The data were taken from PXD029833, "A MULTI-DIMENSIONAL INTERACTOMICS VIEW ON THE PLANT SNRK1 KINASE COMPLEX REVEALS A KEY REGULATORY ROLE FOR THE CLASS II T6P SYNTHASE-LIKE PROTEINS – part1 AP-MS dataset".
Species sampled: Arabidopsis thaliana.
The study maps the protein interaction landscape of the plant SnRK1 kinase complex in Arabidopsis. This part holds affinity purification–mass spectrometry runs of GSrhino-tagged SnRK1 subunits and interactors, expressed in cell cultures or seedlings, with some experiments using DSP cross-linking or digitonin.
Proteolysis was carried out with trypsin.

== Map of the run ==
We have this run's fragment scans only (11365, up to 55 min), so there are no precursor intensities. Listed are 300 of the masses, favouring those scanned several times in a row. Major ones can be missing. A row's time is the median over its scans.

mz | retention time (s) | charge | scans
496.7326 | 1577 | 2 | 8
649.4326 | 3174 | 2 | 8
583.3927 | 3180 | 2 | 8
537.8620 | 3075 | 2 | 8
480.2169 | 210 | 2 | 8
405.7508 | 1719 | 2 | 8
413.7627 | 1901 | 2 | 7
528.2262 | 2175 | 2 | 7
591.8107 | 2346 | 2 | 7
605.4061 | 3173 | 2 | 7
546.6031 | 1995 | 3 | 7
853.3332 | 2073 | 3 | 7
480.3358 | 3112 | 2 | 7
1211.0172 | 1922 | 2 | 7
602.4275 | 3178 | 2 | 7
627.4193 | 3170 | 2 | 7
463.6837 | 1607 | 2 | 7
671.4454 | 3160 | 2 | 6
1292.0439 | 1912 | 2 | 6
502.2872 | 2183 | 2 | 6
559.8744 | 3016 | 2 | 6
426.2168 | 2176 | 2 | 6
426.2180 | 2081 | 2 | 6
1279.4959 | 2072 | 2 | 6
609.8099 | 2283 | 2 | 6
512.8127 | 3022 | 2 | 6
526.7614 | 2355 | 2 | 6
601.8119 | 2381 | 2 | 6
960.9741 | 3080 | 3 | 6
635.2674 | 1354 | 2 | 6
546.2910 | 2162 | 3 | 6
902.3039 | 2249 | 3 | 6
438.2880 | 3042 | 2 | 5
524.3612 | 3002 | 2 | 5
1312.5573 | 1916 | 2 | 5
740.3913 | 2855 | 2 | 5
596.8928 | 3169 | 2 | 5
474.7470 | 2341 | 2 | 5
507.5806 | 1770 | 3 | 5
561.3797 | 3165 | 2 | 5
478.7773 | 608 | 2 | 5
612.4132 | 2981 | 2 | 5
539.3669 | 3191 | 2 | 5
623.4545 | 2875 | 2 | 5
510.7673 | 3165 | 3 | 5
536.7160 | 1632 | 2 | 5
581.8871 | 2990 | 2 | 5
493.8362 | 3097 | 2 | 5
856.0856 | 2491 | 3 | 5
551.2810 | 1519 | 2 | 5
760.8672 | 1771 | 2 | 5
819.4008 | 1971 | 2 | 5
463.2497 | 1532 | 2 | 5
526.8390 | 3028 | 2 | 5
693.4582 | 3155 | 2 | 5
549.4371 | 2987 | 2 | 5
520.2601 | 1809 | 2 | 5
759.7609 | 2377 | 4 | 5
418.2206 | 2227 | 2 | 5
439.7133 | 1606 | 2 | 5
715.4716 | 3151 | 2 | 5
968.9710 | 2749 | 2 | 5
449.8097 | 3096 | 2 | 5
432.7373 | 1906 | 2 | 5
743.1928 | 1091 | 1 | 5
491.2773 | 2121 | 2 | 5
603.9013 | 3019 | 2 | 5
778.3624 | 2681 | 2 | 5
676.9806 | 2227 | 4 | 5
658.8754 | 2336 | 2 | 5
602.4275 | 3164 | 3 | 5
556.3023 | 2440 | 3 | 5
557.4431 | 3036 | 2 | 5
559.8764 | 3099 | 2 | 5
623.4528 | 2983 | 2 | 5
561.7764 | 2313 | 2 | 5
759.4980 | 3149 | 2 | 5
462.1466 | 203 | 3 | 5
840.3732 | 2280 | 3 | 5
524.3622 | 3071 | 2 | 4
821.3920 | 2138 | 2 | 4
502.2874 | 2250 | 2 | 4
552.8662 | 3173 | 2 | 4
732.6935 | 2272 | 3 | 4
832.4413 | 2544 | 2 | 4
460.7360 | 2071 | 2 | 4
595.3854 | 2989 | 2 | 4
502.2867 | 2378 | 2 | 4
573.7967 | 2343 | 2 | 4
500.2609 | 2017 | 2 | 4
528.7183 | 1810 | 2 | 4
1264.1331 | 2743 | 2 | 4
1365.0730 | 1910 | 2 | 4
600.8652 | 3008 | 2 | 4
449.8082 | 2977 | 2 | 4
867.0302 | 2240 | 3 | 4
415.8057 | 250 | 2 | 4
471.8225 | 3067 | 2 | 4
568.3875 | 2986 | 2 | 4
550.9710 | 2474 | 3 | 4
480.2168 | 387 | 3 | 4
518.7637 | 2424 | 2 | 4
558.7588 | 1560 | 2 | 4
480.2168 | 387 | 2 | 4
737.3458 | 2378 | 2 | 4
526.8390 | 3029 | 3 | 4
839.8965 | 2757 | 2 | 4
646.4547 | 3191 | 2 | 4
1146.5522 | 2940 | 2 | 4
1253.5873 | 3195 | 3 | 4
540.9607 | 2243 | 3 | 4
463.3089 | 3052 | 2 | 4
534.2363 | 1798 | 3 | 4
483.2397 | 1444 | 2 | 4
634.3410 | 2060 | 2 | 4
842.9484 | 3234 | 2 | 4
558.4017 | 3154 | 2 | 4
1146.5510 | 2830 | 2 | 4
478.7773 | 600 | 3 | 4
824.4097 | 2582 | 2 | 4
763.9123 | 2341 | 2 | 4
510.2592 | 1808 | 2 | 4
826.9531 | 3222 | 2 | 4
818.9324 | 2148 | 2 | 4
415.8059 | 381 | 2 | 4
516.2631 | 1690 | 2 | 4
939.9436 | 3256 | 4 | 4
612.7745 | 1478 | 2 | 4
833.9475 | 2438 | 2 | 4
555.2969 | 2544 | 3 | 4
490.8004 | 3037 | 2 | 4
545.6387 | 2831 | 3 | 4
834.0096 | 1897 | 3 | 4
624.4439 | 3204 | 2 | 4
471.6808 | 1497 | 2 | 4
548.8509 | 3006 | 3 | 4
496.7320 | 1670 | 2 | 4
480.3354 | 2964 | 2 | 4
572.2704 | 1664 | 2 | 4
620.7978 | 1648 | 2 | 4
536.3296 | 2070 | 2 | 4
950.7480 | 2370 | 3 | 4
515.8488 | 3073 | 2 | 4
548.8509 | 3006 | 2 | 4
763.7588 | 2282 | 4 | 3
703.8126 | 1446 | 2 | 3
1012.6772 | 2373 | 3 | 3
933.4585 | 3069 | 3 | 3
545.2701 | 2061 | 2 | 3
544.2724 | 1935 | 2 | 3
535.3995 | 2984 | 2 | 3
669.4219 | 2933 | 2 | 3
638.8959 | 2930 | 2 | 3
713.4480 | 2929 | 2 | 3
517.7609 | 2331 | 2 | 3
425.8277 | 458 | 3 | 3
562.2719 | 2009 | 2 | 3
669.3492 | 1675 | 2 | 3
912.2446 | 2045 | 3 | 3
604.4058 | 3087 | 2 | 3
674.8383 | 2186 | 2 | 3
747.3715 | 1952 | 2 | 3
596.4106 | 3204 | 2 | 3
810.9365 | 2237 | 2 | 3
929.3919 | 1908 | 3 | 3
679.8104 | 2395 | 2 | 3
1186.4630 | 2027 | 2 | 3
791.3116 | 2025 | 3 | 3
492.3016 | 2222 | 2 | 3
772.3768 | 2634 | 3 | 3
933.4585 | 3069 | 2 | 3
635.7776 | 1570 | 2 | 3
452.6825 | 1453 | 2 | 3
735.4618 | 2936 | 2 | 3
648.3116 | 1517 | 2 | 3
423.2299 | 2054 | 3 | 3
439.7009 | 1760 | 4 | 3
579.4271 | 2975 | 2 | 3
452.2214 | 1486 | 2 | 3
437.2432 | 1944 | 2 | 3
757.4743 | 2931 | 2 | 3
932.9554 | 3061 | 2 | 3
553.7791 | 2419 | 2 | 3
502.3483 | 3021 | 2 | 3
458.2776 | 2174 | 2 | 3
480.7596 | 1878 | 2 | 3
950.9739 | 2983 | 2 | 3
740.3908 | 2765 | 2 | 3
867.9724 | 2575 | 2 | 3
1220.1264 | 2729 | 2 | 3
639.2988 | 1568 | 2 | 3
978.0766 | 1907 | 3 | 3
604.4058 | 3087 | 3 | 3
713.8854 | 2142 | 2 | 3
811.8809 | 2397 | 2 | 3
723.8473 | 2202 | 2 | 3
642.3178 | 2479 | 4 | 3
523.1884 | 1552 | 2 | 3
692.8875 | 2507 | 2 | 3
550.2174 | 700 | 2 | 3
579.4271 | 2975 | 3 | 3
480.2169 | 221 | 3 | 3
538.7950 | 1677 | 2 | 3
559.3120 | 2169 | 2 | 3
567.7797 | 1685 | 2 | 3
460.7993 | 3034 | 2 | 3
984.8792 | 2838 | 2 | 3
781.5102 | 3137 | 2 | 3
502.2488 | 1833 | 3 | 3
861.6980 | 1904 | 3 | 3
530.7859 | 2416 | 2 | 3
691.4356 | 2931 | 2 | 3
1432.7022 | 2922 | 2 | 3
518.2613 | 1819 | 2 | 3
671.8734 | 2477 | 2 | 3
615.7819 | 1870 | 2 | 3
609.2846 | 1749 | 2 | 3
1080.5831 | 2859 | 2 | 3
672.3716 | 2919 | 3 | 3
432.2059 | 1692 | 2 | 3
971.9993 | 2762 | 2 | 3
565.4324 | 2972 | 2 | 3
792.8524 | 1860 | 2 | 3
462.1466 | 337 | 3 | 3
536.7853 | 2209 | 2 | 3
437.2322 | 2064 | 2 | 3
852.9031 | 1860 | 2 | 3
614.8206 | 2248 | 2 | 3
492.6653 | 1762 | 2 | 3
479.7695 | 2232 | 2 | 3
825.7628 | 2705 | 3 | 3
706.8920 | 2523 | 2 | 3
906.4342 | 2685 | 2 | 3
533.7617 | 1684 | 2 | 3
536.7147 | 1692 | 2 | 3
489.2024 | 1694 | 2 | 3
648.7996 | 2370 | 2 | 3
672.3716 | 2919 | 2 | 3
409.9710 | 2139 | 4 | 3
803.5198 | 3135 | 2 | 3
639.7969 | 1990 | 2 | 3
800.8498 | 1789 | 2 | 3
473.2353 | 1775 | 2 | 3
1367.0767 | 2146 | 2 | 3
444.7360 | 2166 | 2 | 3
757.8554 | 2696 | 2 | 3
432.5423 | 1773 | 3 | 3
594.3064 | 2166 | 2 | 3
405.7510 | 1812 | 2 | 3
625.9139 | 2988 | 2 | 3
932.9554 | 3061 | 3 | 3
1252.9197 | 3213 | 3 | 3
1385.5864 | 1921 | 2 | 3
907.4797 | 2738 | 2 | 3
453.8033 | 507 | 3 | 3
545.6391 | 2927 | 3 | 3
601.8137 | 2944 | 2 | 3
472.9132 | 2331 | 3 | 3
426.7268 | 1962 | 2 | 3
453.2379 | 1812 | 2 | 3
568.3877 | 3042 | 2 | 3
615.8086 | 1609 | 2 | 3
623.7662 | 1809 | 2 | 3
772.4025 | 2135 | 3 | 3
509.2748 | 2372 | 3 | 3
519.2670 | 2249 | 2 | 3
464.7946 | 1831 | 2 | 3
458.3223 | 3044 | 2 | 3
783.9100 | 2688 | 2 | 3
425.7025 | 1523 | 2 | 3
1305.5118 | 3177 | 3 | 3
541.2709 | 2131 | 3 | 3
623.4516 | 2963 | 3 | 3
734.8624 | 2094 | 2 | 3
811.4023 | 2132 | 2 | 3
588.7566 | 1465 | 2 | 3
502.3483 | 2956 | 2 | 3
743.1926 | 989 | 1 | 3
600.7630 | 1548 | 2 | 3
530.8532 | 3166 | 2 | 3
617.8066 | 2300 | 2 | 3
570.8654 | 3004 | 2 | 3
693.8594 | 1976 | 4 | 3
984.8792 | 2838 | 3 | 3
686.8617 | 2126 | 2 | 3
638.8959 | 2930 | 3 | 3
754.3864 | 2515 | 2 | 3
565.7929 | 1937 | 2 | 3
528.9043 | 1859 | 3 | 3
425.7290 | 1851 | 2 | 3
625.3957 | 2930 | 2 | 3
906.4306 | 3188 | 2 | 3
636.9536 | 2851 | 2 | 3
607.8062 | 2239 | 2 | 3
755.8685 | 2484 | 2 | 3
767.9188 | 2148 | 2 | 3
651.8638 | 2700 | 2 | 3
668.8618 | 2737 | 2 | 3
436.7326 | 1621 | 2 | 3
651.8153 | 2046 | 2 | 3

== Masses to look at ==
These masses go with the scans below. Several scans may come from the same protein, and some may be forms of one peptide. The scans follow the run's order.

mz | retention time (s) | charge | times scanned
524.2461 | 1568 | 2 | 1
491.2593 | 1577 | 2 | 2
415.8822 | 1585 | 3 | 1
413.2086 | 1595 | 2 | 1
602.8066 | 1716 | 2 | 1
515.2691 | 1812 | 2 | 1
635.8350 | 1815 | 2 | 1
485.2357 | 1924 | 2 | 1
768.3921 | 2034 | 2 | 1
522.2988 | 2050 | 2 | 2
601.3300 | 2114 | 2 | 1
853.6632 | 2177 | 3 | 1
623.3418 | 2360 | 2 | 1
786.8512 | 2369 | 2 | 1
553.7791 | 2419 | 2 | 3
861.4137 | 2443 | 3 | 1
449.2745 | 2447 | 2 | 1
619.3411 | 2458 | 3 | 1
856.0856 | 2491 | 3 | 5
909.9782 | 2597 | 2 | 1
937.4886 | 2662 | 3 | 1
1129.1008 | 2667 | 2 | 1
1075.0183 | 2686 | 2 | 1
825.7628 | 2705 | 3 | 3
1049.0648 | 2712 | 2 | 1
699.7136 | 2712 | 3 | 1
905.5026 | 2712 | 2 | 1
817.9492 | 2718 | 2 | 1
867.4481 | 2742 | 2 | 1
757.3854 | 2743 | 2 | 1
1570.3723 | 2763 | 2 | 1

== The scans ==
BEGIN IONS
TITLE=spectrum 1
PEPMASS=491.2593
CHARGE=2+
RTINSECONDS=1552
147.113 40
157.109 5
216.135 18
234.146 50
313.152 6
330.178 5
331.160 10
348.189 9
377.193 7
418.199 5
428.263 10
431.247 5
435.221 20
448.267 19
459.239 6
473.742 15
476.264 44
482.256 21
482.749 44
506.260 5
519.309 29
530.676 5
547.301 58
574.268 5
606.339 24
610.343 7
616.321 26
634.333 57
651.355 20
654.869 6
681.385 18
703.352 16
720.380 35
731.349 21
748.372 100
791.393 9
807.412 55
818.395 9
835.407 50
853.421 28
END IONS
Rank 1: RGYVASNSK
Chance of being right: 0.99
Protein: Elongation factor 1-alpha 1 (A1, P0DH99)
Peak labels: 147.11 y1; 234.15 y2; 348.19 y3; 435.22 y4; 506.26 y5; 377.19 b3; 476.26 b4; 547.30 b5; 634.33 b6; 748.37 b7; 835.41 b8; 216.14 y2-H2O; 330.18 y3-H2O; 331.16 y3-NH3; 459.24 b4-NH3; 616.32 b6-H2O; 731.35 b7-NH3; 448.27 a4; 519.31 a5; 606.34 a6; 720.38 a7; 807.41 a8; 482.26 precursor-H2O^2+; 482.75 precursor-NH3^2+

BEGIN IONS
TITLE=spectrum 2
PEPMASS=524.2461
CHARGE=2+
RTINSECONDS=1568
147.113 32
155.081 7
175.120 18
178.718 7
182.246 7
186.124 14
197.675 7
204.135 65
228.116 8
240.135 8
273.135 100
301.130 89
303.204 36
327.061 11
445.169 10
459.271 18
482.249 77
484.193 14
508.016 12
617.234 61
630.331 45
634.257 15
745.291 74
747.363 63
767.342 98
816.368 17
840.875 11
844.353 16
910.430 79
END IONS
Rank 1: HYNSDQVGK
Chance of being right: 0.99
Protein: F10B6.11 (Q9LQV9)
Peak labels: 147.11 y1; 204.14 y2; 303.20 y3; 747.36 y7; 910.43 y8; 301.13 b2; 617.23 b5; 745.29 b6; 844.35 b7; 186.12 y2-H2O; 484.19 b4-H2O; 273.14 a2; 816.37 a7; 445.17 NSDQ internal

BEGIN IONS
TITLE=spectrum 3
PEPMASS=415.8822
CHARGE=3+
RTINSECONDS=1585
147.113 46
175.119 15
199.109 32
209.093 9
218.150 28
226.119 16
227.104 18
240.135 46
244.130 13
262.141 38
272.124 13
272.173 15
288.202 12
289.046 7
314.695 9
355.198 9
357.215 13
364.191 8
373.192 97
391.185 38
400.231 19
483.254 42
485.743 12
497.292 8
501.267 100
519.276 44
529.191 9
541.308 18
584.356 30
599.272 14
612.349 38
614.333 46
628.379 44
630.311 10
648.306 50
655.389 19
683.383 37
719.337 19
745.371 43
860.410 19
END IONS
Rank 1: GSIKDPEKEDK
Chance of being right: 0.99
Protein: KH domain-containing protein At2g38610 (At2g38610, Q9ZVI3)
Peak labels: 147.11 y1; 262.14 y2; 391.19 y3; 519.28 y4; 745.37 y6; 373.19 y6^2+; 860.41 y7; 501.27 b5; 364.19 b7^2+; 244.13 y2-H2O; 630.31 y5-H2O; 485.74 y8-H2O^2+; 240.14 b3-H2O; 483.25 b5-H2O; 199.11 PE-CO internal; 209.09 PE-H2O internal; 227.10 PE internal; 355.20 PEK internal; 357.22 IKD internal; 599.27 PEKED internal

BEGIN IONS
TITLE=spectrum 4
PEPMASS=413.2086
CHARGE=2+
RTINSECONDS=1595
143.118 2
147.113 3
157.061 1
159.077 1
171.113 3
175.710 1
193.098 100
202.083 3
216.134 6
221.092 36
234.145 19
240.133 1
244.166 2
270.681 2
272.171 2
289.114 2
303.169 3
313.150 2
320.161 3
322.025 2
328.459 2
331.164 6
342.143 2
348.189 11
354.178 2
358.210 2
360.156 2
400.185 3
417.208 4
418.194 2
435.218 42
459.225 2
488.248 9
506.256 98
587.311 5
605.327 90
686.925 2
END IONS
Compared with scan 1, this peptide measures about 156.10 Da lighter. Recurring here: that scan's y1, y2, y3, y4 and y5. Moved by the same mass: that scan's b3 to 221.09 (b2 here), b4 to 320.16 (b3 here).
Rank 1: GYVASNSK
Chance of being right: 0.99
Protein: Elongation factor 1-alpha 1 (A1, P0DH99)
Peak labels: 147.11 y1; 234.15 y2; 348.19 y3; 435.22 y4; 506.26 y5; 605.33 y6; 303.17 y6^2+; 221.09 b2; 320.16 b3; 216.13 y2-H2O; 331.16 y3-NH3; 417.21 y4-H2O; 418.19 y4-NH3; 488.25 y5-H2O; 587.31 y6-H2O; 193.10 a2; 143.12 VA-CO internal; 159.08 AS internal; 171.11 VA internal; 202.08 SN internal; 289.11 SNS internal

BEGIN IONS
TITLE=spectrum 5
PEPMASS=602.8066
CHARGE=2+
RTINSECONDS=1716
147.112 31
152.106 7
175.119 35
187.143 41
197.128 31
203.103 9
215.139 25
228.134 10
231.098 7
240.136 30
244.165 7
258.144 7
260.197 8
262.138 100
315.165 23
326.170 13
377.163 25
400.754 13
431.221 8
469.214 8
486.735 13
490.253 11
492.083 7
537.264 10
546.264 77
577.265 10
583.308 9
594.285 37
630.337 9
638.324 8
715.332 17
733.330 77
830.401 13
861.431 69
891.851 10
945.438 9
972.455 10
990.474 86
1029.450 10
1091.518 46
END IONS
Rank 1: LTEKENLDDK
Chance of being right: 0.99
Protein: No apical meristem-associated C-terminal domain-containing protein (C24_LOCUS7555, A0A5S9WXN7)
Peak labels: 147.11 y1; 262.14 y2; 377.16 y3; 490.25 y4; 733.33 y6; 861.43 y7; 431.22 y7^2+; 990.47 y8; 1091.52 y9; 546.26 y9^2+; 215.14 b2; 715.33 y6-H2O; 972.46 y8-H2O; 486.74 y8-H2O^2+; 537.26 y9-H2O^2+; 197.13 b2-H2O; 326.17 b3-H2O; 583.31 b5-H2O; 187.14 a2; 594.29 precursor-NH3^2+; 203.10 TE-CO internal; 228.13 NL internal; 231.10 TE internal; 240.14 EK-H2O internal; 258.14 EK internal

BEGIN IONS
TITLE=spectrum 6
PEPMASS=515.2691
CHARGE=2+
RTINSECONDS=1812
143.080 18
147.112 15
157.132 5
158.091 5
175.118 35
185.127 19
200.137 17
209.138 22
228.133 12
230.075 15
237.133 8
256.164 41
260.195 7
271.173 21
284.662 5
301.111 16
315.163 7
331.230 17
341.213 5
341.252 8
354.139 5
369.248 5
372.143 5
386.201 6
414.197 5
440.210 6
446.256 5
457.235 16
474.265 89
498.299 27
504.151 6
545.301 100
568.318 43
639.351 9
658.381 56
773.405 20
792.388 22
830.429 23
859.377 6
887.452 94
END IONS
Rank 1: AAGGDIAPTTR
Chance of being right: 0.99
Protein: bZIP transcription factor 29 (BZIP29, Q8H1F0)
Peak labels: 175.12 y1; 474.27 y4; 545.30 y5; 658.38 y6; 773.41 y7; 830.43 y8; 887.45 y9; 143.08 b2; 372.14 b5; 158.09 y1-NH3; 457.24 y4-NH3; 354.14 b5-H2O; 157.13 IA-CO internal; 185.13 IA internal; 230.08 GGD internal; 301.11 AGGD internal

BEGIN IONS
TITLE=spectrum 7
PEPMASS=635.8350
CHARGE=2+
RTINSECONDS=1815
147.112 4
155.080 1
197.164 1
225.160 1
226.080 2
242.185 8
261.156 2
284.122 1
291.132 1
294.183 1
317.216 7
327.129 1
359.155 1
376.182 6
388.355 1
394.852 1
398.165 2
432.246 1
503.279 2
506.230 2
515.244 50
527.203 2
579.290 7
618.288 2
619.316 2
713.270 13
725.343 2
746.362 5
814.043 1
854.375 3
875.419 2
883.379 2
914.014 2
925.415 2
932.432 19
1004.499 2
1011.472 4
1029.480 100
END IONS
Rank 1: LKPGENEADGLK
Chance of being right: 0.99
Protein: Pre-mRNA cleavage factor Im 25 kDa subunit 2 (CFIS2, Q8GXS3)
Peak labels: 147.11 y1; 317.22 y3; 432.25 y4; 503.28 y5; 746.36 y7; 932.43 y9; 1029.48 y10; 515.24 y10^2+; 579.29 y11^2+; 242.19 b2; 1011.47 b10; 225.16 b2-NH3; 376.18 b7-NH3^2+; 155.08 PG internal; 284.12 PGE internal; 398.17 PGEN internal

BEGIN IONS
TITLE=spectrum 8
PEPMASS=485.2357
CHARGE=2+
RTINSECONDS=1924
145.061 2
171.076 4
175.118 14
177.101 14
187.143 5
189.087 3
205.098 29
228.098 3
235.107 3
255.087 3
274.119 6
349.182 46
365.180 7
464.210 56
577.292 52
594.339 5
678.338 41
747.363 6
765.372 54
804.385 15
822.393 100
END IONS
Rank 1: FGSTLDSSR
Chance of being right: 0.99
Protein: Sucrose nonfermenting 4-like protein (SNF4, Q944A6)
Peak labels: 175.12 y1; 349.18 y3; 464.21 y4; 577.29 y5; 678.34 y6; 765.37 y7; 822.39 y8; 205.10 b2; 747.36 y7-H2O; 804.39 y8-H2O; 274.12 b3-H2O; 177.10 a2; 145.06 GS internal; 171.08 ST-H2O internal; 189.09 ST internal

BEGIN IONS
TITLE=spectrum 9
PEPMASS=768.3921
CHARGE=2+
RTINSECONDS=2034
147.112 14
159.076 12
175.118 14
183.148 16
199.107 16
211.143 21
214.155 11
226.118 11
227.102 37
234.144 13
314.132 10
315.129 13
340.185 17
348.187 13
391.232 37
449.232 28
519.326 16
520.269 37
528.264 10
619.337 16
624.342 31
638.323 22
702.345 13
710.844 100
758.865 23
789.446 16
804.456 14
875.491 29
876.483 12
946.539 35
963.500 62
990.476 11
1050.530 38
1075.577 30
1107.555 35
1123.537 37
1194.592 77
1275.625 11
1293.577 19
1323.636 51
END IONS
Rank 1: SASSQEAADAVKPFK
Chance of being right: 0.99
Protein: G patch domain-containing protein TGH (TGH, Q8GXN9)
Peak labels: 147.11 y1; 391.23 y3; 519.33 y4; 804.46 y7; 875.49 y8; 946.54 y9; 1075.58 y10; 159.08 b2; 315.13 b4-H2O

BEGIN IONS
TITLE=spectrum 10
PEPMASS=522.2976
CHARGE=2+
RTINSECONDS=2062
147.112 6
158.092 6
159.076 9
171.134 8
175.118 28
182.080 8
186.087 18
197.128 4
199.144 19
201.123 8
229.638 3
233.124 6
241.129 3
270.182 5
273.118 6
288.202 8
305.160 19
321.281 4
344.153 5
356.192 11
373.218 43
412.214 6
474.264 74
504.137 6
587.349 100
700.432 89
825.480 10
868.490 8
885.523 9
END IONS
Rank 1: ASGQLLTPTR
Chance of being right: 0.99
Protein: Sucrose nonfermenting 4-like protein (SNF4, Q944A6)
Peak labels: 175.12 y1; 373.22 y3; 474.26 y4; 587.35 y5; 700.43 y6; 159.08 b2; 344.15 b4; 158.09 y1-NH3; 356.19 y3-NH3; 868.49 y8-NH3; 186.09 GQ internal; 273.12 SGQ internal

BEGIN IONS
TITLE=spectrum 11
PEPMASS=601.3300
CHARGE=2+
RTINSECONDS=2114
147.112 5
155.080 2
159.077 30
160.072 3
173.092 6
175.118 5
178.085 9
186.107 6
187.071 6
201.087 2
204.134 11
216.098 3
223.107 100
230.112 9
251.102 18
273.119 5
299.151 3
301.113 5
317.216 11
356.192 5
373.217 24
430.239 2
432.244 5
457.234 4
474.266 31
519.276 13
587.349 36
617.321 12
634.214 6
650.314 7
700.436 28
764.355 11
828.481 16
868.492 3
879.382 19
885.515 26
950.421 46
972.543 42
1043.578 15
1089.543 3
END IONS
Relative to scan 10, this peptide measures about 158.06 Da heavier. The peaks in common include that scan's y1, y3, y4, y5 and y6.
Rank 1: SAASGQLLTPTR
Chance of being right: 0.99
Protein: Sucrose nonfermenting 4-like protein (SNF4, Q944A6)
Peak labels: 175.12 y1; 373.22 y3; 474.27 y4; 587.35 y5; 700.44 y6; 828.48 y7; 885.52 y8; 972.54 y9; 1043.58 y10; 159.08 b2; 230.11 b3; 356.19 y3-NH3; 457.23 y4-NH3; 868.49 y8-NH3; 216.10 ASG internal; 273.12 SGQ internal

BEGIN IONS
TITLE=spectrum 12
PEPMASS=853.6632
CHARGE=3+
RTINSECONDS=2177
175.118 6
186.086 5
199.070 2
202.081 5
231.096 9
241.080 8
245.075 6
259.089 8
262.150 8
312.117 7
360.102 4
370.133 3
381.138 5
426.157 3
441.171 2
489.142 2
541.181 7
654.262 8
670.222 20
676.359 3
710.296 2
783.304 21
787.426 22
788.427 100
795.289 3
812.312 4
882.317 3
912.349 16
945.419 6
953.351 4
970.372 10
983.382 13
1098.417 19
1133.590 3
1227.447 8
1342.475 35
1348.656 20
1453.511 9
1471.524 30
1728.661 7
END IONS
Rank 1: no reliable match

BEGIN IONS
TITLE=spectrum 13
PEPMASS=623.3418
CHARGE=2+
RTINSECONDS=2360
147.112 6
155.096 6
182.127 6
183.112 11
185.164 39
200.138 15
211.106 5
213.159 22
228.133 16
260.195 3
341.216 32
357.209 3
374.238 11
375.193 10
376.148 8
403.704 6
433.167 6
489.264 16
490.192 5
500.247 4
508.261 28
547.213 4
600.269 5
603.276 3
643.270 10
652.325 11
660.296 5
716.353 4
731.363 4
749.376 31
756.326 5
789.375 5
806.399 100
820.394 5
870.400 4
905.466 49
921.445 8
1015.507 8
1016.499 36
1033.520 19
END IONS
Rank 1: LVQVGPYDNLK
Chance of being right: 0.90
Protein: Sucrose nonfermenting 4-like protein (SNF4, Q944A6)
Peak labels: 147.11 y1; 260.20 y2; 374.24 y3; 489.26 y4; 652.33 y5; 749.38 y6; 375.19 y6^2+; 806.40 y7; 403.70 y7^2+; 905.47 y8; 1033.52 y9; 213.16 b2; 341.22 b3; 357.21 y3-NH3; 731.36 y6-H2O; 789.38 y7-NH3; 1015.51 y9-H2O; 1016.50 y9-NH3; 508.26 y9-H2O^2+; 185.16 a2; 200.14 VQ-CO internal; 228.13 VQ internal; 376.15 PYD internal; 433.17 GPYD internal; 490.19 PYDN internal; 603.28 PYDNL internal

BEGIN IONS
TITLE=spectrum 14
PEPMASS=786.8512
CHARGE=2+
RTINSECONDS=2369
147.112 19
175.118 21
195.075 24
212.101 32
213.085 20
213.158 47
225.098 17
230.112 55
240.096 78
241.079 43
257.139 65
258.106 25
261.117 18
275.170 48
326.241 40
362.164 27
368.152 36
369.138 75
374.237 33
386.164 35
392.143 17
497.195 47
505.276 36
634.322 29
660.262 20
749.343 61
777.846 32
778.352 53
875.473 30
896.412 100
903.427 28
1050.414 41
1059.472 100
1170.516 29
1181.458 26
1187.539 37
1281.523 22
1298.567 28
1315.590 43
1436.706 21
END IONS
Rank 1: QEQQYFDEMVQK
Chance of being right: 0.99
Protein: T-complex protein 1 subunit epsilon (CCT5, O04450)
Peak labels: 147.11 y1; 275.17 y2; 374.24 y3; 505.28 y4; 634.32 y5; 749.34 y6; 896.41 y7; 1059.47 y8; 1187.54 y9; 1315.59 y10; 258.11 b2; 386.16 b3; 1298.57 y10-NH3; 240.10 b2-H2O; 241.08 b2-NH3; 368.15 b3-H2O; 369.14 b3-NH3; 497.20 b4-NH3; 660.26 b5-NH3; 1050.41 b8-H2O; 1181.46 b9-H2O; 230.11 a2; 777.85 precursor-H2O^2+; 392.14 FDE internal; 778.35 precursor-H2O^2+ isotope

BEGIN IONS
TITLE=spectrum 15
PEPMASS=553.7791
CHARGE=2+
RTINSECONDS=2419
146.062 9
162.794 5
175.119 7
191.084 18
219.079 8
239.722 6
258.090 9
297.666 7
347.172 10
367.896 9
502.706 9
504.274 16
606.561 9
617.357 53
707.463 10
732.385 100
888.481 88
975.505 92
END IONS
Rank 1: MSGVDLELSR
Chance of being right: 0.99
Protein: Sucrose nonfermenting 4-like protein (SNF4, Q944A6)
Peak labels: 175.12 y1; 504.27 y4; 617.36 y5; 732.39 y6; 888.48 y8; 975.51 y9; 219.08 b2; 258.09 b3-H2O; 191.08 a2

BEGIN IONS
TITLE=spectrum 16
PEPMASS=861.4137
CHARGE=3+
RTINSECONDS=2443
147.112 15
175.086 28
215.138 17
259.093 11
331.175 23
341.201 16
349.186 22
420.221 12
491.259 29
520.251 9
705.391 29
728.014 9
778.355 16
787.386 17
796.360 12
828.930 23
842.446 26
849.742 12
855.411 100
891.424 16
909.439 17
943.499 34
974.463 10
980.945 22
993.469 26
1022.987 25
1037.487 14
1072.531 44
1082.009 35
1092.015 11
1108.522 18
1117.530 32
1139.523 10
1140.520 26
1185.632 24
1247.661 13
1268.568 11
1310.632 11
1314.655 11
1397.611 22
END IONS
Rank 1: ELGTHGSNLTEEELETHTIAAW(+15.99)K
Chance of being right: 0.90
Protein: Sucrose nonfermenting 4-like protein (SNF4, Q944A6)
Peak labels: 147.11 y1; 349.19 y2; 420.22 y3; 491.26 y4; 705.39 y6; 842.45 y7; 943.50 y8; 1072.53 y9; 1185.63 y10; 1314.66 y11; 1022.99 y18^2+; 796.36 b8; 909.44 b9; 1139.52 b11; 1268.57 b12; 1397.61 b13; 1082.01 b20^2+; 1117.53 b21^2+; 331.18 y2-H2O; 520.25 b5-H2O; 778.36 b8-H2O; 891.42 b9-H2O; 993.47 b10-NH3; 980.95 b18-H2O^2+; 1037.49 b19-H2O^2+; 1108.52 b21-H2O^2+; 215.14 a2; 855.41 precursor-H2O^3+; 259.09 EE internal

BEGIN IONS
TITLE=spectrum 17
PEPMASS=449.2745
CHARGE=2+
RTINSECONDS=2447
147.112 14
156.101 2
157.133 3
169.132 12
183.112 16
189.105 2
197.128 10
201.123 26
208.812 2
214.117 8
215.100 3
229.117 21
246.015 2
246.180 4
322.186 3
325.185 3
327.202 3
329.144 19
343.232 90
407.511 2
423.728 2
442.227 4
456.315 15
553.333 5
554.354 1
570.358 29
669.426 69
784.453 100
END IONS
Rank 1: LDVNLPVK
Chance of being right: 0.99
Protein: Sucrose nonfermenting 4-like protein (SNF4, Q944A6)
Peak labels: 147.11 y1; 246.18 y2; 343.23 y3; 456.32 y4; 570.36 y5; 669.43 y6; 784.45 y7; 229.12 b2; 442.23 b4; 553.33 y5-NH3; 201.12 a2; 169.13 PV-CO internal; 197.13 PV internal; 214.12 VN internal; 215.10 DV internal; 325.19 NLP internal; 327.20 VNL internal; 329.14 DVN internal

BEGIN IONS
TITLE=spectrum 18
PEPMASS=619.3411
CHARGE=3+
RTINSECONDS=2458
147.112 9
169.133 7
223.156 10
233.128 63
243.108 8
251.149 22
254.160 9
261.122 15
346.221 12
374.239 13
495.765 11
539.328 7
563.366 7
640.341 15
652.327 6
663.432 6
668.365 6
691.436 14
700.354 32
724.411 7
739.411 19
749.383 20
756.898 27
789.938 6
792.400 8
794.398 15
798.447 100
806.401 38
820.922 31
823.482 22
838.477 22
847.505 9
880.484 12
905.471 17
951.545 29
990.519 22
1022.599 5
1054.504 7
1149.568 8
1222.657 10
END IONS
Relative to scan 13, the neutral mass is about 610.33 Da heavier. Recurring here: scan 13's y1, y3, y5, y6, y7 and y8. Moved by the same mass: that scan's b2 to 823.48 (b7 here), b3 to 951.55 (b8 here).
Rank 1: PYPRPLVQVGPYDNLK
Chance of being right: 0.99
Protein: Sucrose nonfermenting 4-like protein (SNF4, Q944A6)
Peak labels: 147.11 y1; 374.24 y3; 652.33 y5; 749.38 y6; 806.40 y7; 905.47 y8; 798.45 y14^2+; 261.12 b2; 724.41 b6; 823.48 b7; 951.55 b8; 789.94 y14-NH3^2+; 233.13 a2; 254.16 PR internal; 563.37 PRPLV internal

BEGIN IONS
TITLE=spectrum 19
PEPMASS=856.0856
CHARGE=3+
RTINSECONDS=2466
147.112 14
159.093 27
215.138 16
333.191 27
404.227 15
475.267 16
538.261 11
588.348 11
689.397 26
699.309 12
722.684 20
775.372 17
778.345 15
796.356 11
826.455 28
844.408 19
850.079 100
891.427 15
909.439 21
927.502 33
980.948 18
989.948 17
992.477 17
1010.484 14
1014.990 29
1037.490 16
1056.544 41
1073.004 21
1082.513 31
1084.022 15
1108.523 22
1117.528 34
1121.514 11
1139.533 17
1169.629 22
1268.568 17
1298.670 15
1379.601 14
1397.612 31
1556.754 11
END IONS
Against scan 16, the neutral mass is about 15.98 Da lighter. Shared peaks include scan 16's b8, b9, b11, b12, b13, b21^2+ and y1. Shifted by that mass: scan 16's y3 to 404.23, y4 to 475.27, y6 to 689.40, y7 to 826.46, y8 to 927.50.
Rank 1: ELGTHGSNLTEEELETHTIAAWK
Chance of being right: 0.99
Protein: Sucrose nonfermenting 4-like protein (SNF4, Q944A6)
Peak labels: 147.11 y1; 333.19 y2; 404.23 y3; 475.27 y4; 588.35 y5; 689.40 y6; 826.46 y7; 927.50 y8; 1056.54 y9; 1169.63 y10; 1298.67 y11; 1556.75 y13; 1014.99 y18^2+; 775.37 y21^3+; 538.26 b5; 796.36 b8; 909.44 b9; 1010.48 b10; 1139.53 b11; 1268.57 b12; 1397.61 b13; 699.31 b13^2+; 989.95 b18^2+; 1117.53 b21^2+; 778.35 b8-H2O; 891.43 b9-H2O; 992.48 b10-H2O; 1121.51 b11-H2O; 1379.60 b13-H2O; 980.95 b18-H2O^2+; 1037.49 b19-H2O^2+; 1073.00 b20-H2O^2+; 1108.52 b21-H2O^2+; 215.14 a2; 850.08 precursor-H2O^3+; 159.09 immonium W

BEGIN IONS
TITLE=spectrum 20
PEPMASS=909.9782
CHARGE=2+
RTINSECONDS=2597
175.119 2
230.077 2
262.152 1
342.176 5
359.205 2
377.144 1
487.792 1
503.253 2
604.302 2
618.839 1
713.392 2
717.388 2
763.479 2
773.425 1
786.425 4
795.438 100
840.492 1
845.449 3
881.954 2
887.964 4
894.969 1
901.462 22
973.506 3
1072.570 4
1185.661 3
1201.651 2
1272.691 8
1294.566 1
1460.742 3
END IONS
Rank 1: NDFR(+14.02)SIVQQLTGSPSR
Chance of being right: 0.90
Protein: Protein HAIKU1 (IKU1, O82170)
Peak labels: 175.12 y1; 262.15 y2; 359.21 y3; 503.25 y5; 604.30 y6; 717.39 y7; 845.45 y8; 973.51 y9; 1072.57 y10; 1185.66 y11; 1272.69 y12; 795.44 y14^2+; 230.08 b2; 377.14 b3; 1460.74 b13; 342.18 y3-NH3; 713.39 y13-NH3^2+; 786.43 y14-H2O^2+; 901.46 precursor-NH3^2+

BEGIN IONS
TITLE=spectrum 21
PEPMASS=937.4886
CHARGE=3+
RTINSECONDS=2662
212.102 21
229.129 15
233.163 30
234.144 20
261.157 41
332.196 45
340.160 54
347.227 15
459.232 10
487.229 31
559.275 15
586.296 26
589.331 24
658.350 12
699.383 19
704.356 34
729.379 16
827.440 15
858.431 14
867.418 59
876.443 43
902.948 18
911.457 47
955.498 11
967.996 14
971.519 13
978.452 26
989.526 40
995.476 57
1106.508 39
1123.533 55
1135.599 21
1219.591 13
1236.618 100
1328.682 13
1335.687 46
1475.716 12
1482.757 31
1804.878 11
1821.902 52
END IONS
Rank 1: LFAVSSAAEIPNQFVLQQYDNQLSK
Chance of being right: 0.90
Protein: Protein transport protein SEC24 C (SEC24C, Q9M081)
Peak labels: 234.14 y2; 347.23 y3; 589.33 y5; 704.36 y6; 867.42 y7; 995.48 y8; 1123.53 y9; 1236.62 y10; 1335.69 y11; 1482.76 y12; 1821.90 y15; 911.46 y15^2+; 968.00 y16^2+; 261.16 b2; 332.20 b3; 876.44 b9; 989.53 b10; 1328.68 b13; 978.45 y8-NH3; 1106.51 y9-NH3; 1219.59 y10-NH3; 1804.88 y15-NH3; 902.95 y15-NH3^2+; 658.35 b7-H2O; 858.43 b9-H2O; 971.52 b10-H2O; 233.16 a2; 212.10 PN internal; 340.16 PNQ internal; 487.23 PNQF internal; 586.30 PNQFV internal; 699.38 PNQFVL internal

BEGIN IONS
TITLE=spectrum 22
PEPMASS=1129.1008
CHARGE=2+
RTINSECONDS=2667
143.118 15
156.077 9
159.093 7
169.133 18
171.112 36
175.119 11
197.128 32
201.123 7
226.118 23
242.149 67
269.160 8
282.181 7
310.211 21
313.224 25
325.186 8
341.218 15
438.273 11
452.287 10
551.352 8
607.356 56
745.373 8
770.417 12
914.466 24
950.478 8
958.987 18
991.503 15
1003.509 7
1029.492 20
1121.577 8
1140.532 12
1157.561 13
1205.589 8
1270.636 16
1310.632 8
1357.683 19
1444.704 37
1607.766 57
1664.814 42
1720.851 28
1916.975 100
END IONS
Rank 1: VAAVPVIYSSLQDGSYPQLLH
Chance of being right: 0.99
Protein: Sucrose nonfermenting 4-like protein (SNF4, Q944A6)
Peak labels: 156.08 y1; 269.16 y2; 607.36 y5; 770.42 y6; 914.47 y8; 1029.49 y9; 1157.56 y10; 1270.64 y11; 1357.68 y12; 1444.70 y13; 1607.77 y14; 1720.85 y15; 1916.98 y17; 958.99 y17^2+; 171.11 b2; 242.15 b3; 341.22 b4; 438.27 b5; 1140.53 y10-NH3; 950.48 y17-NH3^2+; 143.12 a2; 313.22 a4; 169.13 VP-CO internal; 197.13 VP internal; 201.12 SL internal; 226.12 PQ internal; 310.21 PVI internal; 452.29 PQLL internal

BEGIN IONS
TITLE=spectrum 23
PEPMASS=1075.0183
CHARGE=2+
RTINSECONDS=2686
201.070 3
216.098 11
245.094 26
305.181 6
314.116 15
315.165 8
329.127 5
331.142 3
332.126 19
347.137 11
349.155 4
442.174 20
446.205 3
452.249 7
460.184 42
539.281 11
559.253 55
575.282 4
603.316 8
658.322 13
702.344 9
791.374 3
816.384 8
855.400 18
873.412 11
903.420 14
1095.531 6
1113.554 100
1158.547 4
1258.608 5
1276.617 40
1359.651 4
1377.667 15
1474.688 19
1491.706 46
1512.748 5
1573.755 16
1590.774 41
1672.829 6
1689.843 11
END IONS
Rank 1: (+42.01)-AMSQVVNTYPLSNYSFGTK
Chance of being right: 0.99
Protein: Pre-mRNA cleavage factor Im 25 kDa subunit 2 (CFIS2, Q8GXS3)
Peak labels: 305.18 y3; 452.25 y4; 539.28 y5; 702.34 y6; 816.38 y7; 903.42 y8; 1113.55 y10; 1276.62 y11; 1377.67 y12; 1491.71 y13; 1590.77 y14; 1689.84 y15; 245.09 b2; 332.13 b3; 460.18 b4; 559.25 b5; 658.32 b6; 873.41 b8; 1258.61 y11-H2O; 1359.65 y12-H2O; 1474.69 y13-NH3; 1573.76 y14-NH3; 1672.83 y15-NH3; 314.12 b3-H2O; 442.17 b4-H2O; 855.40 b8-H2O; 216.10 SQ internal; 315.17 SQV internal; 329.13 MSQ-H2O internal; 347.14 MSQ internal; 446.21 MSQV internal; 575.28 PLSNY internal

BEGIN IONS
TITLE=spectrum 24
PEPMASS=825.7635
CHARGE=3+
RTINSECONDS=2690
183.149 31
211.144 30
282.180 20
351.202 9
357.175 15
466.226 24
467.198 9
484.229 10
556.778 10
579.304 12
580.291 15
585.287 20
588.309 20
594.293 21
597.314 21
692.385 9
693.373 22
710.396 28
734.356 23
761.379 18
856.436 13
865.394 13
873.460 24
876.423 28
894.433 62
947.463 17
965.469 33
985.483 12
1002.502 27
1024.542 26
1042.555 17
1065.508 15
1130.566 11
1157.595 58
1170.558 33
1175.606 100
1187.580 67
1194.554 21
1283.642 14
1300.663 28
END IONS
Rank 1: QAFHILYEQGIPLAPLW(+31.99)DFGK
Chance of being right: 0.85
Protein: Sucrose nonfermenting 4-like protein (SNF4, Q944A6)
Peak labels: 351.20 y3; 466.23 y4; 894.43 y7; 965.47 y8; 1175.61 y10; 588.31 y10^2+; 484.23 b4; 597.31 b5; 710.40 b6; 873.46 b7; 1002.50 b8; 1130.57 b9; 1187.58 b10; 594.29 b10^2+; 1300.66 b11; 876.42 y7-H2O; 947.46 y8-H2O; 1157.60 y10-H2O; 467.20 b4-NH3; 579.30 b5-H2O; 580.29 b5-NH3; 692.39 b6-H2O; 693.37 b6-NH3; 856.44 b7-NH3; 985.48 b8-NH3; 556.78 b9-H2O^2+; 1170.56 b10-NH3; 585.29 b10-H2O^2+; 1283.64 b11-NH3; 183.15 IP-CO internal; 211.14 IP internal; 282.18 PLA internal

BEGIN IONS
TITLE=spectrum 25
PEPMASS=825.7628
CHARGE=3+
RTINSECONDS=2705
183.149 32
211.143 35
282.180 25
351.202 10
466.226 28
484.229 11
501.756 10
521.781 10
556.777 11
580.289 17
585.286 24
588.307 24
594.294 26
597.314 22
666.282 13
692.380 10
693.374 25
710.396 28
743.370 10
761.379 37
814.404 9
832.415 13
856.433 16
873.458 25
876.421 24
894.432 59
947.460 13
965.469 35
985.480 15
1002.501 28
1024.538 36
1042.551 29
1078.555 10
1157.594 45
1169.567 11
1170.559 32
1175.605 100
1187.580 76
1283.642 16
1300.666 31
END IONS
Same precursor as scan 24 and at about the same time. Shared peaks include that scan's b10^2+, b11, y3, y4, y7, y8, y10 and y10^2+.
Rank 1: QAFHILYEQGIPLAPLW(+31.99)DFGK
Chance of being right: 0.85
Protein: Sucrose nonfermenting 4-like protein (SNF4, Q944A6)
Peak labels: 351.20 y3; 466.23 y4; 894.43 y7; 965.47 y8; 1078.56 y9; 1175.61 y10; 588.31 y10^2+; 484.23 b4; 597.31 b5; 710.40 b6; 873.46 b7; 1002.50 b8; 501.76 b8^2+; 1187.58 b10; 594.29 b10^2+; 1300.67 b11; 666.28 y5-H2O; 876.42 y7-H2O; 947.46 y8-H2O; 1157.59 y10-H2O; 580.29 b5-NH3; 692.38 b6-H2O; 693.37 b6-NH3; 856.43 b7-NH3; 985.48 b8-NH3; 556.78 b9-H2O^2+; 1169.57 b10-H2O; 1170.56 b10-NH3; 585.29 b10-H2O^2+; 1283.64 b11-NH3; 183.15 IP-CO internal; 211.14 IP internal; 282.18 PLA internal

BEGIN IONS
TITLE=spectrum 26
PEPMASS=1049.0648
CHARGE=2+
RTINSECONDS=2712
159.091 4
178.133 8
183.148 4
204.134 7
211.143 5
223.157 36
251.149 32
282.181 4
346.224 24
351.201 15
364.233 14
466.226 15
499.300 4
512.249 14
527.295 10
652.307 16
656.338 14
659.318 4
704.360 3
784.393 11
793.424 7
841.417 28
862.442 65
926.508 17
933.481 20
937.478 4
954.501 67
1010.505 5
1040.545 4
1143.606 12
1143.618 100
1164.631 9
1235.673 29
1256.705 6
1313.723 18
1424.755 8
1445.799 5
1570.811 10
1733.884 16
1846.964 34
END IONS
Rank 1: HILYEQGIPLAPLWDFGK
Chance of being right: 0.99
Protein: Sucrose nonfermenting 4-like protein (SNF4, Q944A6)
Peak labels: 204.13 y2; 351.20 y3; 466.23 y4; 652.31 y5; 862.44 y7; 933.48 y8; 1143.62 y10; 1256.71 y11; 1313.72 y12; 1570.81 y14; 1733.88 y15; 1846.96 y16; 251.15 b2; 364.23 b3; 527.30 b4; 656.34 b5; 784.39 b6; 841.42 b7; 954.50 b8; 1164.63 b10; 1235.67 b11; 1445.80 b13; 1424.76 y13-NH3; 346.22 b3-H2O; 937.48 b8-NH3; 223.16 a2; 499.30 a4; 926.51 a8; 1040.55 precursor-NH3^2+; 183.15 IP-CO internal; 211.14 IP internal; 282.18 PLA internal; 512.25 PLWD internal; 659.32 PLWDF internal; 159.09 immonium W

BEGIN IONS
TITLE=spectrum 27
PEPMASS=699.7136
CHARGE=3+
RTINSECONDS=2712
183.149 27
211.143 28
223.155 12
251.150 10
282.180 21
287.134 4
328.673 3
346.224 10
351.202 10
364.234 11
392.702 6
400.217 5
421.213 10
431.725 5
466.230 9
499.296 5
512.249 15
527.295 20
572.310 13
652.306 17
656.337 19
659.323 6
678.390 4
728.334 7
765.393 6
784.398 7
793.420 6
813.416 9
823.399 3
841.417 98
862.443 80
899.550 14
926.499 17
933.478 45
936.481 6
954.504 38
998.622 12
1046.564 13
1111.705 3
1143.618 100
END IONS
The same neutral mass as scan 26, in a different charge state and at about the same time. Shared peaks include scan 26's b7, b8, y3, y4, y5, y7, y8 and y10.
Rank 1: HILYEQGIPLAPLWDFGK
Chance of being right: 0.99
Protein: Sucrose nonfermenting 4-like protein (SNF4, Q944A6)
Peak labels: 351.20 y3; 466.23 y4; 652.31 y5; 765.39 y6; 862.44 y7; 431.73 y7^2+; 933.48 y8; 1046.56 y9; 1143.62 y10; 572.31 y10^2+; 251.15 b2; 364.23 b3; 527.30 b4; 656.34 b5; 328.67 b5^2+; 784.40 b6; 392.70 b6^2+; 841.42 b7; 421.21 b7^2+; 954.50 b8; 346.22 b3-H2O; 823.40 b7-H2O; 936.48 b8-H2O; 223.16 a2; 183.15 IP-CO internal; 211.14 IP internal; 282.18 PLA internal; 512.25 PLWD internal

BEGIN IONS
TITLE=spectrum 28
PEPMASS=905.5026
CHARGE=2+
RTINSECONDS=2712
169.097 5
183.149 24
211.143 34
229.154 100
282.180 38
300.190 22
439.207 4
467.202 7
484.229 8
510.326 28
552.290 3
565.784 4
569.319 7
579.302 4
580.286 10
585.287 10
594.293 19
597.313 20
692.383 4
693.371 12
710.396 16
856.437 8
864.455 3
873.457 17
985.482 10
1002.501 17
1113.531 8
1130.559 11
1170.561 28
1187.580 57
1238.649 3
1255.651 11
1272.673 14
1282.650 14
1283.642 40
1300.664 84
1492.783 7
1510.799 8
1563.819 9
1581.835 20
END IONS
Against scan 25, this peptide measures about 665.28 Da lighter. Shared peaks include scan 25's b4, b5, b6, b7, b8, b10, b10^2+ and b11. Moved by the same mass: that scan's y7 to 229.15 (y2 here), y8 to 300.19 (y3 here), y10 to 510.33 (y5 here).
Rank 1: QAFHILYEQGIPLAPL
Chance of being right: 0.99
Protein: Sucrose nonfermenting 4-like protein (SNF4, Q944A6)
Peak labels: 229.15 y2; 300.19 y3; 510.33 y5; 484.23 b4; 597.31 b5; 710.40 b6; 873.46 b7; 1002.50 b8; 1130.56 b9; 565.78 b9^2+; 1187.58 b10; 594.29 b10^2+; 1300.66 b11; 1510.80 b13; 1581.84 b14; 211.14 y2-H2O; 282.18 y3-H2O; 467.20 b4-NH3; 579.30 b5-H2O; 580.29 b5-NH3; 692.38 b6-H2O; 693.37 b6-NH3; 856.44 b7-NH3; 985.48 b8-NH3; 1113.53 b9-NH3; 1170.56 b10-NH3; 585.29 b10-H2O^2+; 1282.65 b11-H2O; 1283.64 b11-NH3; 1492.78 b13-H2O; 1563.82 b14-H2O; 569.32 a5; 1272.67 a11; 169.10 AP internal

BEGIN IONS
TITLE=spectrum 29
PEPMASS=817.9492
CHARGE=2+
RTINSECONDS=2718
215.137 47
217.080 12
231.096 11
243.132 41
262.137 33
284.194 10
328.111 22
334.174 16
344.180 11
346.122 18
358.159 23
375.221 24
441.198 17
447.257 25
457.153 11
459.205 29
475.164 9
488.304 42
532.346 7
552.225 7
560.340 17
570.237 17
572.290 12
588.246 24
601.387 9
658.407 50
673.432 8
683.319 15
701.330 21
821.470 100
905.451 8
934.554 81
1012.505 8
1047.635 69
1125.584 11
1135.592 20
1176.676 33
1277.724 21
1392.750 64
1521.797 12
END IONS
Rank 1: LEDTELIYGILIDK
Chance of being right: 0.99
Protein: T-complex protein 1 subunit epsilon (CCT5, O04450)
Peak labels: 262.14 y2; 375.22 y3; 488.30 y4; 601.39 y5; 658.41 y6; 821.47 y7; 934.55 y8; 1047.64 y9; 1176.68 y10; 1277.72 y11; 1392.75 y12; 1521.80 y13; 243.13 b2; 358.16 b3; 459.21 b4; 588.25 b5; 701.33 b6; 441.20 b4-H2O; 570.24 b5-H2O; 683.32 b6-H2O; 215.14 a2; 217.08 DT internal; 231.10 TE internal; 284.19 GIL internal; 328.11 EDT-H2O internal; 334.17 IYG internal; 344.18 TEL internal; 346.12 EDT internal; 447.26 LIYG internal; 475.16 EDTE internal

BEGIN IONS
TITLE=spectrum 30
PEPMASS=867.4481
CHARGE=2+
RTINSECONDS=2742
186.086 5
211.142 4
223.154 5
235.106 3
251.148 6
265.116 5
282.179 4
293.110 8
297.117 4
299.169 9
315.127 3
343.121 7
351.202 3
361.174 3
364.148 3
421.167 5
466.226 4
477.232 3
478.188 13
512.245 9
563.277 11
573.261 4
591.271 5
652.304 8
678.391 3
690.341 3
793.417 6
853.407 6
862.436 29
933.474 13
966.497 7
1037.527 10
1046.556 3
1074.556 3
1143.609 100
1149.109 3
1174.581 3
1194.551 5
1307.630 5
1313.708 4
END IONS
Relative to scan 26, the neutral mass is about 363.23 Da lighter. Shared peaks include scan 26's y3, y4, y5, y7, y8, y10 and y12. Shifted by that mass: that scan's b5 to 293.11 (b2 here), b6 to 421.17 (b3 here), b7 to 478.19 (b4 here), b8 to 591.27 (b5 here).
Rank 1: YEQGIPLAPLWDFGK
Chance of being right: 0.99
Protein: Sucrose nonfermenting 4-like protein (SNF4, Q944A6)
Peak labels: 351.20 y3; 466.23 y4; 652.30 y5; 862.44 y7; 933.47 y8; 1046.56 y9; 1143.61 y10; 1313.71 y12; 293.11 b2; 421.17 b3; 478.19 b4; 591.27 b5; 573.26 b5-H2O; 265.12 a2; 563.28 a5; 186.09 QG internal; 211.14 IP internal; 282.18 PLA internal; 297.12 EQG-H2O internal; 299.17 QGI internal; 315.13 EQG internal; 512.25 PLWD internal; 678.39 PLAPLW internal

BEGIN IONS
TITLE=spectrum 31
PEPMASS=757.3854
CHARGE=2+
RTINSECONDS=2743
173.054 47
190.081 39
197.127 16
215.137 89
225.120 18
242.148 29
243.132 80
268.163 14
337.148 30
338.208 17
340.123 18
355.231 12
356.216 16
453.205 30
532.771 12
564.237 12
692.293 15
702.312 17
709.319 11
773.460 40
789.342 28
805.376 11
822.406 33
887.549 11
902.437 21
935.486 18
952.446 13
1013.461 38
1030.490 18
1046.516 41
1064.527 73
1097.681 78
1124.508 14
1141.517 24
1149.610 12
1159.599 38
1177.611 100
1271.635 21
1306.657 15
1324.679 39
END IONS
Rank 1: ELLQQLSHDLFGN
Chance of being right: 0.99
Protein: No apical meristem-associated C-terminal domain-containing protein (C24_LOCUS7555, A0A5S9WXN7)
Peak labels: 190.08 y2; 337.15 y3; 702.31 y6; 789.34 y7; 902.44 y8; 1030.49 y9; 1271.64 y11; 243.13 b2; 356.22 b3; 1064.53 b9; 532.77 b9^2+; 1177.61 b10; 1324.68 b11; 173.05 y2-NH3; 1013.46 y9-NH3; 1141.52 y10-NH3; 225.12 b2-H2O; 338.21 b3-H2O; 1046.52 b9-H2O; 1159.60 b10-H2O; 215.14 a2; 1149.61 a10; 242.15 LQ internal; 340.12 SHD internal; 355.23 LLQ internal; 453.21 LSHD internal

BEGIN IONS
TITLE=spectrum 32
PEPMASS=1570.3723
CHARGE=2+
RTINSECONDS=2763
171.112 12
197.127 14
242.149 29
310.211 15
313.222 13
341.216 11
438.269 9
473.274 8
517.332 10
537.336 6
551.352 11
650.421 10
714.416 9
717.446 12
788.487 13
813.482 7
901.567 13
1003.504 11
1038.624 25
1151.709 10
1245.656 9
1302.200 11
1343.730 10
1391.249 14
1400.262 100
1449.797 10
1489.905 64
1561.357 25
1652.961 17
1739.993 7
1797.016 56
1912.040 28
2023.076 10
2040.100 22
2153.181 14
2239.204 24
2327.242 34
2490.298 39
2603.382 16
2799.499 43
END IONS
Compared with scan 22, this peptide measures about 882.54 Da heavier. The peaks in common include that scan's b2, b3, b4 and b5. Moved by the same mass: that scan's y1 to 1038.62 (y10 here), y2 to 1151.71 (y11 here), y5 to 1489.91 (y14 here), y6 to 1652.96 (y15 here), y8 to 1797.02 (y17 here).
Rank 1: VAAVPVIYSSLQDGSYPQLLHLASLSGILK
Chance of being right: 0.99
Protein: Sucrose nonfermenting 4-like protein (SNF4, Q944A6)
Peak labels: 517.33 y5; 717.45 y7; 788.49 y8; 901.57 y9; 1038.62 y10; 1151.71 y11; 1489.91 y14; 1652.96 y15; 1739.99 y16; 1797.02 y17; 1912.04 y18; 2040.10 y19; 2153.18 y20; 2327.24 y22; 2490.30 y23; 1245.66 y23^2+; 2603.38 y24; 1302.20 y24^2+; 2799.50 y26; 1400.26 y26^2+; 1449.80 y27^2+; 171.11 b2; 242.15 b3; 341.22 b4; 438.27 b5; 537.34 b6; 650.42 b7; 813.48 b8; 2023.08 y19-NH3; 1391.25 y26-H2O^2+; 313.22 a4; 1561.36 precursor-H2O^2+; 197.13 VP internal; 310.21 PVI internal; 473.27 PVIY internal

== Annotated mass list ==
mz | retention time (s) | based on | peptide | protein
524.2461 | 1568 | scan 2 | HYNSDQVGK | F10B6.11 (Q9LQV9)
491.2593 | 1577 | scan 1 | RGYVASNSK | A1
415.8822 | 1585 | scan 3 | GSIKDPEKEDK | At2g38610
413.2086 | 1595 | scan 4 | GYVASNSK | A1
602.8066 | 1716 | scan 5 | LTEKENLDDK | No apical meristem-associated C-terminal domain-containing protein (A0A5S9WXN7)
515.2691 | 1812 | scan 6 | AAGGDIAPTTR | BZIP29
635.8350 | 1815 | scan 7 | LKPGENEADGLK | CFIS2
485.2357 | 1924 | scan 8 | FGSTLDSSR | SNF4
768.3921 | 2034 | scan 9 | SASSQEAADAVKPFK | TGH
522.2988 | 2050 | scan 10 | ASGQLLTPTR | SNF4
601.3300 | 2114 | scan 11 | SAASGQLLTPTR | SNF4
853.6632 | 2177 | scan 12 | unassigned | -
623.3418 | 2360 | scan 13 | LVQVGPYDNLK | SNF4
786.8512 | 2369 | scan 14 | QEQQYFDEMVQK | CCT5
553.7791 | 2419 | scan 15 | MSGVDLELSR | SNF4
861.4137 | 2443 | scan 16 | ELGTHGSNLTEEELETHTIAAW(+15.99)K | SNF4
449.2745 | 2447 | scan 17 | LDVNLPVK | SNF4
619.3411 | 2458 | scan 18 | PYPRPLVQVGPYDNLK | SNF4
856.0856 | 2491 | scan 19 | ELGTHGSNLTEEELETHTIAAWK | SNF4
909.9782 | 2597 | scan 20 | NDFR(+14.02)SIVQQLTGSPSR | IKU1
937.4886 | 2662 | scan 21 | LFAVSSAAEIPNQFVLQQYDNQLSK | SEC24C
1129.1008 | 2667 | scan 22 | VAAVPVIYSSLQDGSYPQLLH | SNF4
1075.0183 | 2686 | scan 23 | (+42.01)-AMSQVVNTYPLSNYSFGTK | CFIS2
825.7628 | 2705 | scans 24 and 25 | QAFHILYEQGIPLAPLW(+31.99)DFGK | SNF4
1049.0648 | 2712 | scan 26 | HILYEQGIPLAPLWDFGK | SNF4
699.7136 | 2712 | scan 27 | HILYEQGIPLAPLWDFGK | SNF4
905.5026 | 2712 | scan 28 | QAFHILYEQGIPLAPL | SNF4
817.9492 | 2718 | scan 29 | LEDTELIYGILIDK | CCT5
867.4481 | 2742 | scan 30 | YEQGIPLAPLWDFGK | SNF4
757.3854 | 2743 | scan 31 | ELLQQLSHDLFGN | No apical meristem-associated C-terminal domain-containing protein (A0A5S9WXN7)
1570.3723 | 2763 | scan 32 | VAAVPVIYSSLQDGSYPQLLHLASLSGILK | SNF4

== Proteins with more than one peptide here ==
- Scans 1 and 4: 2 peptides of Elongation factor 1-alpha 1 (A1, P0DH99). These scans cover residues 310-318 of its 449 residues.
- Scans 5 and 31: 2 peptides of No apical meristem-associated C-terminal domain-containing protein (C24_LOCUS7555, A0A5S9WXN7). These scans cover residues 126-135 and 138-150 of its 150 residues.
- Scans 7 and 23: 2 peptides of Pre-mRNA cleavage factor Im 25 kDa subunit 2 (CFIS2, Q8GXS3). These scans cover residues 2-20 and 81-92 of its 200 residues.
- Scans 8, 10, 11, 13, 15, 16, 17, 18, 19, 22, 24, 25, 26, 27, 28, 30 and 32: 14 peptides of Sucrose nonfermenting 4-like protein (SNF4, Q944A6). These scans cover residues 2-10, 13-24, 141-150, 175-203, 221-243, 259-274 and 285-314 of its 487 residues.
- Scans 14 and 29: 2 peptides of T-complex protein 1 subunit epsilon (CCT5, O04450). These scans cover residues 215-228 and 276-287 of its 535 residues.